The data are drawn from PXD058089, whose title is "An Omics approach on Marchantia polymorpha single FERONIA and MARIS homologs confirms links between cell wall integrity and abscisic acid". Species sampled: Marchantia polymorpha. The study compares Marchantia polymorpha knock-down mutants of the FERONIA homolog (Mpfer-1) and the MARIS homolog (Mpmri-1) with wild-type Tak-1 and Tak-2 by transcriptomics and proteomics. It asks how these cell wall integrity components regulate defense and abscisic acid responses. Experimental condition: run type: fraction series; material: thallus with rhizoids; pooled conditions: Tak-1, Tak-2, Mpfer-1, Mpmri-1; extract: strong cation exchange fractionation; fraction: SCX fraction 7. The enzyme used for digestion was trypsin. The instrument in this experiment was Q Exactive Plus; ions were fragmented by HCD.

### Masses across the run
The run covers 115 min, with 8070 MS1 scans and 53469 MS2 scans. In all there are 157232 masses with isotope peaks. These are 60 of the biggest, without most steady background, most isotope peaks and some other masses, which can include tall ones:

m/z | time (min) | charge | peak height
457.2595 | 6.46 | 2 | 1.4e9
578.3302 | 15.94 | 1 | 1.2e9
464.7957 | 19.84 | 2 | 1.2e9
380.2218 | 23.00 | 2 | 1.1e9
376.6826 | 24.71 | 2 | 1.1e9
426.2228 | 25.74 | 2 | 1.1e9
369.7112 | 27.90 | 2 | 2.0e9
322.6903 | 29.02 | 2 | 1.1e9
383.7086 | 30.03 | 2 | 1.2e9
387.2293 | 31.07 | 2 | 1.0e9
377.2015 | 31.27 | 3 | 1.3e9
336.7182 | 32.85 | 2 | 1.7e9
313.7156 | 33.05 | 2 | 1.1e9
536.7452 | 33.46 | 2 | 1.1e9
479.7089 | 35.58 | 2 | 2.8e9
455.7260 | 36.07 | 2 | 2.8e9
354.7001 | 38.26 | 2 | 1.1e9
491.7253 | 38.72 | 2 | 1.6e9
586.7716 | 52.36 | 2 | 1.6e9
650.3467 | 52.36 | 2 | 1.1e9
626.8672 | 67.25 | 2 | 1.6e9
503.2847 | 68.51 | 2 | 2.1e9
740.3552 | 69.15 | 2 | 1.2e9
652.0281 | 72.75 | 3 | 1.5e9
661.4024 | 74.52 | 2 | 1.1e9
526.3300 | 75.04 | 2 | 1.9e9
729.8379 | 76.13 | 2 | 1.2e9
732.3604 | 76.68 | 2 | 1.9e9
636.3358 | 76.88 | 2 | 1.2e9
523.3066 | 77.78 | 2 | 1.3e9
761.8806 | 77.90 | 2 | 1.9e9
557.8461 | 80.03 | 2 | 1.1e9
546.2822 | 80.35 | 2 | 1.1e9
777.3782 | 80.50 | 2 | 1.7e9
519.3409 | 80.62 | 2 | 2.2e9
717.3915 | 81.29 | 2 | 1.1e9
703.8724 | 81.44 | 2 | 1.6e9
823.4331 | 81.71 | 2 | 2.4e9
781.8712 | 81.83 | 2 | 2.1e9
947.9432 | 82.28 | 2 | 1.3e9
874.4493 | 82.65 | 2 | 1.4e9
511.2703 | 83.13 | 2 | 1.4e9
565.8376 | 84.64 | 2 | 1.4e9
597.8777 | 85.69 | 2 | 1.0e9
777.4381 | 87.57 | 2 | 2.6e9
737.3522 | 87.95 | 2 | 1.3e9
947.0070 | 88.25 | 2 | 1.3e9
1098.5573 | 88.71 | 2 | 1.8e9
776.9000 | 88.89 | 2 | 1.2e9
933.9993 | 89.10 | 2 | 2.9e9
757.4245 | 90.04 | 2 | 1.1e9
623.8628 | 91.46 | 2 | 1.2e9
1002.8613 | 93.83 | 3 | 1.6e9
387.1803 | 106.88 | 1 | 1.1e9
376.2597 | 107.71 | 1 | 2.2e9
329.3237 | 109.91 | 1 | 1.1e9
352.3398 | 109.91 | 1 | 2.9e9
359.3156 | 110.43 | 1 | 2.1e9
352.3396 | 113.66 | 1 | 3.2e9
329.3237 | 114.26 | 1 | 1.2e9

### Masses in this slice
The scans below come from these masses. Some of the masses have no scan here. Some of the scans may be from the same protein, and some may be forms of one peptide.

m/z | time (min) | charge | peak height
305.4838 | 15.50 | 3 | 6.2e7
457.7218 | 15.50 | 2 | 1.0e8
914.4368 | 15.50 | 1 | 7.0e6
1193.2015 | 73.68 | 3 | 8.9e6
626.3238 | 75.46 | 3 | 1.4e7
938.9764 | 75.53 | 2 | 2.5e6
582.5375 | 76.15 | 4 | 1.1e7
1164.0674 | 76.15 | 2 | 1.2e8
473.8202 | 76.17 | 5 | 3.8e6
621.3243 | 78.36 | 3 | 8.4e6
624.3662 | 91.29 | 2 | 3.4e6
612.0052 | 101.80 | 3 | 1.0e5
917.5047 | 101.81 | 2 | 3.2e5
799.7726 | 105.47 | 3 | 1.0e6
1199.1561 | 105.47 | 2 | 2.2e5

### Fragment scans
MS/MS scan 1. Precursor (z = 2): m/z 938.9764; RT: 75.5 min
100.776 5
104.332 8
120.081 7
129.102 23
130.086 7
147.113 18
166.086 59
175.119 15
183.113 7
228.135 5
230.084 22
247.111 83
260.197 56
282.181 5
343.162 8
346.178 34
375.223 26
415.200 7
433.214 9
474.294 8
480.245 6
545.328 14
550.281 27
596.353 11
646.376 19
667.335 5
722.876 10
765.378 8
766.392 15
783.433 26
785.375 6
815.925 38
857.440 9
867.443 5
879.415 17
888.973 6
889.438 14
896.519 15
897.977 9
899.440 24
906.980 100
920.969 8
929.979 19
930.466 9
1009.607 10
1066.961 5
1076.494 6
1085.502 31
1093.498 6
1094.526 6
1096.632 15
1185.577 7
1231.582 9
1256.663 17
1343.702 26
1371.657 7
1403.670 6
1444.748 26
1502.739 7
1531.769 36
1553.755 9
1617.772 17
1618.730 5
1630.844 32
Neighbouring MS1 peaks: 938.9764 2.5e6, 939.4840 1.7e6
Putative peptide: VM[+15.9949]VSTSC[+57.0215]SLLHTAVDLK
P(correct): 99%
Assigned peaks: {"129.102": "y1-H2O", "130.086": "y1-NH3", "147.113": "y1", "183.113": "b2-CH4SO", "247.111": "b2", "260.197": "y2", "282.181": "b3-CH4SO", "346.178": "b3", "375.223": "y3", "415.200": "b4-H2O", "433.214": "b4", "474.294": "y4", "545.328": "y5", "646.376": "y6", "722.876": "y13^2", "766.392": "y14^2", "783.433": "y7", "815.925": "y15^2", "857.440": "y16-CH4SO^2", "889.438": "y16^2", "896.519": "y8", "906.980": "precursor-CH4SO^2", "929.979": "precursor-H2O^2", "930.466": "precursor-NH3^2", "1009.607": "y9", "1094.526": "b10", "1096.632": "y10", "1231.582": "b11", "1256.663": "y11", "1343.702": "y12", "1403.670": "b13", "1444.748": "y13", "1502.739": "b14", "1531.769": "y14", "1553.755": "b15-CH4SO", "1617.772": "b15", "1630.844": "y15"}

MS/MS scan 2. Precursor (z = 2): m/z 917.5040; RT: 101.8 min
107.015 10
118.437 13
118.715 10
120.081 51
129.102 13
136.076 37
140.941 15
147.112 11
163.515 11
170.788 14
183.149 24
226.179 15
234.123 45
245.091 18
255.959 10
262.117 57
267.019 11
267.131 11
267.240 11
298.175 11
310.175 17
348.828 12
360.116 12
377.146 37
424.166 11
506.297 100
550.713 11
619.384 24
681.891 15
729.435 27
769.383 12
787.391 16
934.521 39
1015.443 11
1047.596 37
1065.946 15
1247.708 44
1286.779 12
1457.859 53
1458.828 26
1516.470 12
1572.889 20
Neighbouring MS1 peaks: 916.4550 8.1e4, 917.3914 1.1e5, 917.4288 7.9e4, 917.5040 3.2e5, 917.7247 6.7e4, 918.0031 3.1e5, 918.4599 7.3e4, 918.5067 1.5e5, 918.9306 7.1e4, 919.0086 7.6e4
Putative peptide: NFDPLSLLDSILPVYK
P(correct): 99%
Assigned peaks: {"120.081": "imm F", "129.102": "y1-H2O", "136.076": "imm Y", "147.112": "y1", "234.123": "a2", "245.091": "b2-NH3", "262.117": "b2", "298.175": "int PLS", "310.175": "y2", "360.116": "b3-NH3", "377.146": "b3", "506.297": "y4", "619.384": "y5", "729.435": "y13^2", "769.383": "b7-H2O", "787.391": "b7", "934.521": "y8", "1047.596": "y9", "1247.708": "y11", "1457.859": "y13", "1572.889": "y14"}

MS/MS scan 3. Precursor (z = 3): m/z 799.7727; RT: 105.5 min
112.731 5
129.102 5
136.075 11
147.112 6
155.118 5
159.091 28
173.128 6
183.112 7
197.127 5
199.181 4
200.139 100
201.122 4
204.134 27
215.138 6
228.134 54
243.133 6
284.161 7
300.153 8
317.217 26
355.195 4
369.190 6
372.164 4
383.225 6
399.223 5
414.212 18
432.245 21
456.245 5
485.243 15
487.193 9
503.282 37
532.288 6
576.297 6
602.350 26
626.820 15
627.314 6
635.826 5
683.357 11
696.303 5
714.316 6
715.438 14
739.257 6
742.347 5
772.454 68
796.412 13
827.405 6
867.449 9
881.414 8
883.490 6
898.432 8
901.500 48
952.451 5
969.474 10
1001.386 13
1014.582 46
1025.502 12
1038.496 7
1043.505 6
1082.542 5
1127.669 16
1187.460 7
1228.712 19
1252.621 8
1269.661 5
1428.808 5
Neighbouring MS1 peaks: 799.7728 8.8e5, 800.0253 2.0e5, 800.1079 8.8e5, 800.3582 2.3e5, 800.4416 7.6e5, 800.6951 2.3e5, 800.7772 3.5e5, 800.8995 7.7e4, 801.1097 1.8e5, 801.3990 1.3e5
Putative peptide: NIWANDLAASLTLLEGLVADLGK
P(correct): 99%
Assigned peaks: {"129.102": "y1-H2O", "147.112": "y1", "159.091": "imm W", "173.128": "int SL-CO", "183.112": "int SL-H2O", "197.127": "int LT-H2O", "200.139": "a2", "201.122": "int SL", "204.134": "y2", "215.138": "int LT", "228.134": "b2", "243.133": "int LE", "300.153": "int DLA", "317.217": "y3", "372.164": "int WAN", "399.223": "int EGLV", "414.212": "b3", "432.245": "y4", "485.243": "b4", "487.193": "int WAND", "503.282": "y5", "602.350": "y6", "696.303": "b6-H2O", "714.316": "b6", "715.438": "y7", "772.454": "y8", "827.405": "b7", "881.414": "b8-NH3", "883.490": "y9-H2O", "898.432": "b8", "901.500": "y9", "952.451": "b9-NH3", "969.474": "b9", "1014.582": "y10", "1038.496": "b10-H2O", "1127.669": "y11", "1228.712": "y12", "1252.621": "b12-H2O", "1428.808": "y14"}

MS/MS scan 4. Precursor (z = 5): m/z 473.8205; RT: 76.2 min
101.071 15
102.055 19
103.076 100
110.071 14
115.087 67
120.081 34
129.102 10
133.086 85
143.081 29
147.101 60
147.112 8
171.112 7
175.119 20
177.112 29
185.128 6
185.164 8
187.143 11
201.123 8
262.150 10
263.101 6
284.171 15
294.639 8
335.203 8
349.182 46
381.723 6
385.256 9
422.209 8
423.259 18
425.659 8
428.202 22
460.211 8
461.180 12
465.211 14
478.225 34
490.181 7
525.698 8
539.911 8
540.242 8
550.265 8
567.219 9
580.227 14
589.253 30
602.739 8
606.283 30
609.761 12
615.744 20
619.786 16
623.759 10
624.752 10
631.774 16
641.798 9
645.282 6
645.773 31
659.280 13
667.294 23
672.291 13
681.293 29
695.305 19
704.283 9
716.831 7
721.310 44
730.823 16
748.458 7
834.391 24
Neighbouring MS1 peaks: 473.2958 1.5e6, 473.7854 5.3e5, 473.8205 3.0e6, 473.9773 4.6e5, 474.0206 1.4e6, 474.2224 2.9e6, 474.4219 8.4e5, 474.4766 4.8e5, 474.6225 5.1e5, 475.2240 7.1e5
Putative peptide: AAGAHGVQFDEPTLVLDQESSR + a potassium ion in place of a proton (+37.956 Da) (site open)
P(correct): 40%
Assigned peaks: {"101.071": "imm Q", "102.055": "imm E", "110.071": "imm H", "115.087": "a2", "120.081": "imm F", "143.081": "b2", "175.119": "y1", "262.150": "y2", "294.639": "y5-H2O^2", "349.182": "y3", "460.211": "y4-H2O", "478.225": "y4", "589.253": "y5-NH3", "606.283": "y5", "704.283": "y6-NH3", "721.310": "y6", "834.391": "y7"}

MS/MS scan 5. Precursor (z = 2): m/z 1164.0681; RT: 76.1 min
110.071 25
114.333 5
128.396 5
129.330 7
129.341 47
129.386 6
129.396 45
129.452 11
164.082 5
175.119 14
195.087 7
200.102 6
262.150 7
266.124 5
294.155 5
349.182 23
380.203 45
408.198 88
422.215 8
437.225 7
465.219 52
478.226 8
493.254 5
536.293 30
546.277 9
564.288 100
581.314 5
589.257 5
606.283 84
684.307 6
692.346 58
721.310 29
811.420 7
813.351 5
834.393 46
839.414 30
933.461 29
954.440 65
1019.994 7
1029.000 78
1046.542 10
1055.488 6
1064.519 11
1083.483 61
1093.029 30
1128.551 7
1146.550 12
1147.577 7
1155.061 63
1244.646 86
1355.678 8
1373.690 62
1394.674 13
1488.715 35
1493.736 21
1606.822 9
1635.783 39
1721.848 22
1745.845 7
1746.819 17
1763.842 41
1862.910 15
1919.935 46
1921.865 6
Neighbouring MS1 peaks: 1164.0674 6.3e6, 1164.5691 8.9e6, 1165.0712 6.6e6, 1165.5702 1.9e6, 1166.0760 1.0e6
Putative peptide: AAGAHGVQFDEPTLVLDQESSR
P(correct): 99%
Assigned peaks: {"110.071": "imm H", "175.119": "y1", "195.087": "int HG", "200.102": "b3", "262.150": "y2", "266.124": "int GAH", "294.155": "int HGV", "349.182": "y3", "380.203": "a5", "408.198": "b5", "422.215": "int HGVQ", "437.225": "a6", "465.219": "b6", "478.226": "y4", "536.293": "a7", "546.277": "b7-H2O", "564.288": "b7", "589.257": "y5-NH3", "606.283": "y5", "692.346": "b8", "721.310": "y6", "811.420": "a9", "834.393": "y7", "839.414": "b9", "933.461": "y8", "954.440": "b10", "1019.994": "y18-H2O^2", "1029.000": "y18^2", "1046.542": "y9", "1055.488": "a11", "1064.519": "y19^2", "1083.483": "b11", "1093.029": "y20^2", "1128.551": "y21^2", "1155.061": "precursor-H2O^2", "1244.646": "y11", "1355.678": "y12-H2O", "1373.690": "y12", "1394.674": "b14", "1488.715": "y13", "1493.736": "b15", "1606.822": "b16", "1635.783": "y14", "1721.848": "b17", "1745.845": "y15-H2O", "1746.819": "y15-NH3", "1763.842": "y15", "1862.910": "y16", "1919.935": "y17"}

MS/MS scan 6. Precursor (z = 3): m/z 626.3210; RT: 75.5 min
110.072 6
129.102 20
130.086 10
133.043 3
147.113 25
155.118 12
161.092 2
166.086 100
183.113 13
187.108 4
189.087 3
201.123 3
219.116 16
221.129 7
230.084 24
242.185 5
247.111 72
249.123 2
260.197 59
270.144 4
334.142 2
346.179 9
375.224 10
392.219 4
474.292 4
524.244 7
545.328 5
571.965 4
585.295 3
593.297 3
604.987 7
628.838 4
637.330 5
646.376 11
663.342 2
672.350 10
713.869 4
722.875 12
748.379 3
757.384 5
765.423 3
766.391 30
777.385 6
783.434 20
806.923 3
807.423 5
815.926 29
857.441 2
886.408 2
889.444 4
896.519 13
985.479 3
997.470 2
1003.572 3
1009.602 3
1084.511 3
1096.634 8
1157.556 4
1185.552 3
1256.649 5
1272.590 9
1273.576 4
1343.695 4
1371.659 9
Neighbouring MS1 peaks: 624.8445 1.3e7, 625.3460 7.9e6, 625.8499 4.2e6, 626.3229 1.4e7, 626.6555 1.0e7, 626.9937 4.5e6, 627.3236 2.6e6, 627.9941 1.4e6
The same neutral mass as scan 1, at another charge and at about the same time. The peaks in common include scan 1's y8, y9, y10, y12, y13^2, y14^2, y15^2 and y16^2.
Putative peptide: VM[+15.9949]VSTSC[+57.0215]SLLHTAVDLK
P(correct): 99%
Assigned peaks: {"110.072": "imm H", "129.102": "y1-H2O", "130.086": "y1-NH3", "133.043": "imm C(cam)", "147.113": "y1", "161.092": "int ST-CO", "183.113": "b2-CH4SO", "187.108": "int VS", "189.087": "int ST", "201.123": "int SL", "219.116": "a2", "242.185": "y2-H2O", "247.111": "b2", "260.197": "y2", "334.142": "int M[+15.9949]VS", "346.179": "b3", "375.224": "y3", "392.219": "y7^2", "474.292": "y4", "545.328": "y5", "593.297": "y16^3", "604.987": "precursor-CH4SO^3", "628.838": "y11^2", "646.376": "y6", "663.342": "y12-H2O^2", "672.350": "y12^2", "713.869": "y13-H2O^2", "722.875": "y13^2", "757.384": "y14-H2O^2", "765.423": "y7-H2O", "766.391": "y14^2", "783.434": "y7", "806.923": "y15-H2O^2", "807.423": "y15-H2O^2+i", "815.926": "y15^2", "857.441": "y16-CH4SO^2", "889.444": "y16^2", "896.519": "y8", "1009.602": "y9", "1096.634": "y10", "1343.695": "y12"}

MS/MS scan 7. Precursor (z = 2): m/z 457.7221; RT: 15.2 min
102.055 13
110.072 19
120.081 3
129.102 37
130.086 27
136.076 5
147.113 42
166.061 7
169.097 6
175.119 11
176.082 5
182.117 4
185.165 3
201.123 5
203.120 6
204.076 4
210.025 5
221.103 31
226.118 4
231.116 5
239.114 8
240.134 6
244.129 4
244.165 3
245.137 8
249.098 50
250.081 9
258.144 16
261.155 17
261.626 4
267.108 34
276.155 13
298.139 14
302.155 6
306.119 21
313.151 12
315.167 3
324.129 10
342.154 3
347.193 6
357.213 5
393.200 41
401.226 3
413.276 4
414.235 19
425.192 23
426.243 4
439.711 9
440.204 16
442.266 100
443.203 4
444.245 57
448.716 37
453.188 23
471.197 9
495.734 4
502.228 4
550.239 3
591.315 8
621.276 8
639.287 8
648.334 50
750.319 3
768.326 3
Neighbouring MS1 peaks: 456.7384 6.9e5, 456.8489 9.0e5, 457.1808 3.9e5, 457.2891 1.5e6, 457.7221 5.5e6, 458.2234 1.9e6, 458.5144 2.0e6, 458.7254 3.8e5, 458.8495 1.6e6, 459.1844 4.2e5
Putative peptide: EHGFPAEK
P(correct): 99%
Assigned peaks: {"102.055": "a1", "110.072": "imm H", "120.081": "imm F", "129.102": "y1-H2O", "130.086": "y1-NH3", "147.113": "y1", "169.097": "int PA", "239.114": "a2", "249.098": "b2-H2O", "258.144": "y2-H2O", "267.108": "b2", "276.155": "y2", "298.139": "int PAE", "306.119": "b3-H2O", "324.129": "b3", "342.154": "int HGF", "347.193": "y3", "393.200": "y7^2", "443.203": "a4", "444.245": "y4", "448.716": "precursor-H2O^2", "453.188": "b4-H2O", "471.197": "b4", "550.239": "b5-H2O", "591.315": "y5", "621.276": "b6-H2O", "639.287": "b6", "648.334": "y6", "750.319": "b7-H2O", "768.326": "b7"}

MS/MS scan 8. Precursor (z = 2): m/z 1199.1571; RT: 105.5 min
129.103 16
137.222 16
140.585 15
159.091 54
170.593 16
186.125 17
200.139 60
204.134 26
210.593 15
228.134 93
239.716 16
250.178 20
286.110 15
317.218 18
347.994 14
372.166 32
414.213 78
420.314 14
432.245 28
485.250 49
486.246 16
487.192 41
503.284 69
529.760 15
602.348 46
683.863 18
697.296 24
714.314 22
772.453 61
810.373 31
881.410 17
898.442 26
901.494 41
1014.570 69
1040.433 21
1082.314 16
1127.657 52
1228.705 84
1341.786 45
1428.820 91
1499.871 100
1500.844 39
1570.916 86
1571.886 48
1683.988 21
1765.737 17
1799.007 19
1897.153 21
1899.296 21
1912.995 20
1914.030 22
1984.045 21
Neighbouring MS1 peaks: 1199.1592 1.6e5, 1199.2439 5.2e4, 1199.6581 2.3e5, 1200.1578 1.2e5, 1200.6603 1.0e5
The same neutral mass as scan 3, at another charge and at about the same time. Shared peaks include that scan's y5, y6, y8, y9, y10, y11, y12 and y14.
Putative peptide: NIWANDLAASLTLLEGLVADLGK
P(correct): 99%
Assigned peaks: {"129.103": "y1-H2O", "159.091": "imm W", "186.125": "y2-H2O", "200.139": "a2", "204.134": "y2", "228.134": "b2", "317.218": "y3", "372.166": "int WAN", "414.213": "b3", "432.245": "y4", "485.250": "b4", "486.246": "y5-NH3", "487.192": "int WAND", "503.284": "y5", "602.348": "y6", "697.296": "b6-NH3", "714.314": "b6", "772.453": "y8", "810.373": "b7-NH3", "881.410": "b8-NH3", "898.442": "b8", "901.494": "y9", "1014.570": "y10", "1127.657": "y11", "1228.705": "y12", "1341.786": "y13", "1428.820": "y14", "1499.871": "y15", "1570.916": "y16", "1683.988": "y17", "1799.007": "y18"}

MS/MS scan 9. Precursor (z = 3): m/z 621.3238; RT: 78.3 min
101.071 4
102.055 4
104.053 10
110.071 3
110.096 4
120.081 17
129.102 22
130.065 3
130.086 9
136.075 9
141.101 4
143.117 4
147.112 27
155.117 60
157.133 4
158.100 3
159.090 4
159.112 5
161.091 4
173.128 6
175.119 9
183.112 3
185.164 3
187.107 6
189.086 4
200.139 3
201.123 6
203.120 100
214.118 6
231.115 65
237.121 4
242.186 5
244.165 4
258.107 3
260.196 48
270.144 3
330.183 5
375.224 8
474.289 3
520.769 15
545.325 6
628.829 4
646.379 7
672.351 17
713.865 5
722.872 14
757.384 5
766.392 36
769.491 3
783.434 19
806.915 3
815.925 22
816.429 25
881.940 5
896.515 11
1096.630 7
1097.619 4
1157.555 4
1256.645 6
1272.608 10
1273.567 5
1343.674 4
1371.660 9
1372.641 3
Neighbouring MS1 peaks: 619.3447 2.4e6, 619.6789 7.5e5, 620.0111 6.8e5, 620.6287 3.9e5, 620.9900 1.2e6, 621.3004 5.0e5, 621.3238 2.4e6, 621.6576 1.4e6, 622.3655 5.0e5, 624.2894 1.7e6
Putative peptide: VMVSTSC[+57.0215]SLLHTAVDLK as its M+1 isotope
P(correct): 99%
Assigned peaks: {"104.053": "imm M", "110.071": "imm H", "129.102": "y1-H2O", "130.086": "y1-NH3", "147.112": "y1", "159.112": "int VS-CO", "161.091": "int ST-CO", "173.128": "int SL-CO", "183.112": "int SL-H2O", "187.107": "int VS", "189.086": "int ST", "201.123": "int SL", "203.120": "a2", "231.115": "b2", "242.186": "y2-H2O", "260.196": "y2", "330.183": "b3", "375.224": "y3", "474.289": "y4", "545.325": "y5", "628.829": "y11^2", "646.379": "y6", "672.351": "y12^2", "713.865": "y13-H2O^2", "722.872": "y13^2", "757.384": "y14-H2O^2", "766.392": "y14^2", "783.434": "y7", "806.915": "y15-H2O^2", "815.925": "y15^2", "816.429": "y15^2+i", "896.515": "y8", "1096.630": "y10", "1256.645": "y11", "1343.674": "y12"}

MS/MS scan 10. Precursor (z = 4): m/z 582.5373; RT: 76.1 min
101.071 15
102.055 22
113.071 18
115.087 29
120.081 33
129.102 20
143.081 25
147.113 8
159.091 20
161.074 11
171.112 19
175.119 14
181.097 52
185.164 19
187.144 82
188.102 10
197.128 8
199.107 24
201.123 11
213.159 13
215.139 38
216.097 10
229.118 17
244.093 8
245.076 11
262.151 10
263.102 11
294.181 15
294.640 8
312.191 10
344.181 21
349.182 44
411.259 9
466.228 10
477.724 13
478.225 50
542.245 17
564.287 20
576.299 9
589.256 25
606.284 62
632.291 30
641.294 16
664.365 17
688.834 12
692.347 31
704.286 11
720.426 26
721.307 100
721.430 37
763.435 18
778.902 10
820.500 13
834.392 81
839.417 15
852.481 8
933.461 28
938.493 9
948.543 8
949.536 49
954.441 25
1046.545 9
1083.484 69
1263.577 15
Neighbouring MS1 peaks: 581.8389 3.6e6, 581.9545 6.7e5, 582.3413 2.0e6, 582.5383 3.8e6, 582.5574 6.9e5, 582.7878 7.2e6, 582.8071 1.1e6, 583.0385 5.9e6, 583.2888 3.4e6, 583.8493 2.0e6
Same neutral mass as scan 5, in a different charge state and at about the same time. Shared peaks include scan 5's y2, y3, y4, y5, y6, y7, y8 and y9.
Putative peptide: AAGAHGVQFDEPTLVLDQESSR
P(correct): 99%
Assigned peaks: {"101.071": "imm Q", "102.055": "imm E", "115.087": "a2", "120.081": "imm F", "143.081": "b2", "171.112": "int PT-CO", "175.119": "y1", "181.097": "int PT-H2O", "185.164": "int LV-CO", "187.144": "int TL-CO", "197.128": "int TL-H2O", "199.107": "int PT", "201.123": "int LD-CO", "213.159": "int LV", "215.139": "int TL", "216.097": "int DQ-CO", "229.118": "int LD", "244.093": "int DQ", "245.076": "int DE", "262.151": "y2", "263.102": "int FD", "294.181": "int PTL-H2O", "294.640": "y5-H2O^2", "312.191": "int PTL", "349.182": "y3", "411.259": "int PTLV", "477.724": "b10^2", "478.225": "y4", "542.245": "b11^2", "564.287": "b7", "589.256": "y5-NH3", "606.284": "y5", "632.291": "b13-H2O^2", "641.294": "b13^2", "688.834": "b14-H2O^2", "692.347": "b8", "704.286": "y6-NH3", "721.307": "y6", "834.392": "y7", "839.417": "b9", "933.461": "y8", "954.441": "b10", "1046.545": "y9", "1083.484": "b11", "1263.577": "b13-H2O"}

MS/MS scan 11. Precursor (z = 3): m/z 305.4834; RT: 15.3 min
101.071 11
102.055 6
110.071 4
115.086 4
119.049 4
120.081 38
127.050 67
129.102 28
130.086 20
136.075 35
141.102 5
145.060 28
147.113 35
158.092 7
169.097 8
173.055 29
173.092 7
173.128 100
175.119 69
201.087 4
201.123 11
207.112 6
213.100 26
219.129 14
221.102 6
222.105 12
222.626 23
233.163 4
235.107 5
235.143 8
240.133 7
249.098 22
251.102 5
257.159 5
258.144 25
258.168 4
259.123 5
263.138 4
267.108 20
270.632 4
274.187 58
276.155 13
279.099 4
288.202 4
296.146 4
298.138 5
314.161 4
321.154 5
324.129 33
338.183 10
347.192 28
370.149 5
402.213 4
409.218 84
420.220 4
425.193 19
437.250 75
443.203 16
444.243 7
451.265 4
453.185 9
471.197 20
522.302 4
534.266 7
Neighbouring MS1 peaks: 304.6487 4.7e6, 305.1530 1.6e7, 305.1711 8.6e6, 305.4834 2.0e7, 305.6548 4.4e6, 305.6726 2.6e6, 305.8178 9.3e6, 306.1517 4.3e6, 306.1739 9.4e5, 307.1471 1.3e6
The same neutral mass as scan 7, at another charge and at about the same time. Shared peaks include scan 7's b2, b3, b4, y1, y2, y3 and y4.
Putative peptide: EHGFPAEK
P(correct): 99%
Assigned peaks: {"102.055": "a1", "110.071": "imm H", "120.081": "imm F", "129.102": "y1-H2O", "130.086": "y1-NH3", "147.113": "y1", "222.626": "y4^2", "249.098": "b2-H2O", "258.144": "y2-H2O", "267.108": "b2", "276.155": "y2", "298.138": "int PAE", "324.129": "b3", "347.192": "y3", "443.203": "a4", "444.243": "y4", "453.185": "b4-H2O", "471.197": "b4"}

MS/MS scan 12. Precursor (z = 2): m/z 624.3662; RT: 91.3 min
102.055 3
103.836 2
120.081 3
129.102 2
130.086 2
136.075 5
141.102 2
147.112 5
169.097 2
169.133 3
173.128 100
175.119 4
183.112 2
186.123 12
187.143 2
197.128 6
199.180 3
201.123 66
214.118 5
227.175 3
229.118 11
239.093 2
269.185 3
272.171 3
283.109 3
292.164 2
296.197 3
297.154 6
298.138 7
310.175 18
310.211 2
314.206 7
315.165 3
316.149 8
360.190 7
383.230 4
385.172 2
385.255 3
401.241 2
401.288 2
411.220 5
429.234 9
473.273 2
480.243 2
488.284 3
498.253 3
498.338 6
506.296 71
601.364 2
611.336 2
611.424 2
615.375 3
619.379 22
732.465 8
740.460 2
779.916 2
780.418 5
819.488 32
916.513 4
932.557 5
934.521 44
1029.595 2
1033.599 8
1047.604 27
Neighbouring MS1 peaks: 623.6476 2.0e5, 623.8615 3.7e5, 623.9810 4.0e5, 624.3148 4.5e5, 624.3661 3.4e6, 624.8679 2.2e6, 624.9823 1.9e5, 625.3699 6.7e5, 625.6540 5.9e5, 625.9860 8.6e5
Relative to scan 2, this peptide measures about 586.28 Da lighter. The peaks in common include that scan's y1, y2, y4, y5, y8 and y9.
Putative peptide: SLLDSILPVYK
P(correct): 99%
Assigned peaks: {"129.102": "y1-H2O", "130.086": "y1-NH3", "136.075": "imm Y", "147.112": "y1", "169.133": "int PV-CO", "173.128": "a2", "183.112": "b2-H2O", "197.128": "int PV", "199.180": "int LL-CO", "201.123": "b2", "227.175": "int LL", "229.118": "int LD", "292.164": "y2-H2O", "296.197": "b3-H2O", "298.138": "int LDS-H2O", "310.175": "y2", "310.211": "int LPV", "314.206": "b3", "316.149": "int LDS", "360.190": "int PVY", "401.241": "a4", "411.220": "b4-H2O", "429.234": "b4", "473.273": "int LPVY", "488.284": "y4-H2O", "498.253": "b5-H2O", "506.296": "y4", "611.336": "b6-H2O", "619.379": "y5", "732.465": "y6", "819.488": "y7", "916.513": "y8-H2O", "934.521": "y8", "1029.595": "y9-H2O", "1047.604": "y9"}

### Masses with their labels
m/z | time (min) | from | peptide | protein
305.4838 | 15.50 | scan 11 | EHGFPAEK | 5-methyltetrahydropteroyltriglutamate--homocysteine S-methyltransferase (A0AAF6ALH6)
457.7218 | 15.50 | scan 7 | EHGFPAEK | 5-methyltetrahydropteroyltriglutamate--homocysteine S-methyltransferase (A0AAF6ALH6)
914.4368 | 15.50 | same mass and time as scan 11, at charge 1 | EHGFPAEK | 5-methyltetrahydropteroyltriglutamate--homocysteine S-methyltransferase (A0AAF6ALH6)
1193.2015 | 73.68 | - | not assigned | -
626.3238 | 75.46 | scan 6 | VM[+15.9949]VSTSC[+57.0215]SLLHTAVDLK | 5-methyltetrahydropteroyltriglutamate--homocysteine S-methyltransferase (A0AAF6ALH6)
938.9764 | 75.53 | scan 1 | VM[+15.9949]VSTSC[+57.0215]SLLHTAVDLK | 5-methyltetrahydropteroyltriglutamate--homocysteine S-methyltransferase (A0AAF6ALH6)
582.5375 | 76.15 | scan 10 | AAGAHGVQFDEPTLVLDQESSR | 5-methyltetrahydropteroyltriglutamate--homocysteine S-methyltransferase (A0AAF6ALH6)
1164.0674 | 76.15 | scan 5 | AAGAHGVQFDEPTLVLDQESSR | 5-methyltetrahydropteroyltriglutamate--homocysteine S-methyltransferase (A0AAF6ALH6)
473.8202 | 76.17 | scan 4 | AAGAHGVQFDEPTLVLDQESSR + a potassium ion in place of a proton (+37.956 Da) (site open) (only a guess) | 5-methyltetrahydropteroyltriglutamate--homocysteine S-methyltransferase (A0AAF6ALH6), if the peptide is right
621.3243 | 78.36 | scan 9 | VMVSTSC[+57.0215]SLLHTAVDLK as its M+1 isotope | 5-methyltetrahydropteroyltriglutamate--homocysteine S-methyltransferase (A0AAF6ALH6)
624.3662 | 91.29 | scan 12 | SLLDSILPVYK | 5-methyltetrahydropteroyltriglutamate--homocysteine S-methyltransferase (A0AAF6ALH6)
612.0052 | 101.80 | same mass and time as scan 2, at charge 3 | NFDPLSLLDSILPVYK | 5-methyltetrahydropteroyltriglutamate--homocysteine S-methyltransferase (A0AAF6ALH6)
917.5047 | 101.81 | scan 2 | NFDPLSLLDSILPVYK | 5-methyltetrahydropteroyltriglutamate--homocysteine S-methyltransferase (A0AAF6ALH6)
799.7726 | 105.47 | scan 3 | NIWANDLAASLTLLEGLVADLGK | 5-methyltetrahydropteroyltriglutamate--homocysteine S-methyltransferase (A0AAF6ALH6)
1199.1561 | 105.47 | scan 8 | NIWANDLAASLTLLEGLVADLGK | 5-methyltetrahydropteroyltriglutamate--homocysteine S-methyltransferase (A0AAF6ALH6)

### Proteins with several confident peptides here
- Scans 1, 2, 3, 5, 6, 7, 8, 9, 10, 11 and 12: 6 peptides of 5-methyltetrahydropteroyltriglutamate--homocysteine S-methyltransferase (Mp_1g04570, A0AAF6ALH6). These scans cover residues 254-269, 277-298, 359-366, 377-399 and 402-418 of its 845 residues. Scan 4 may belong here too.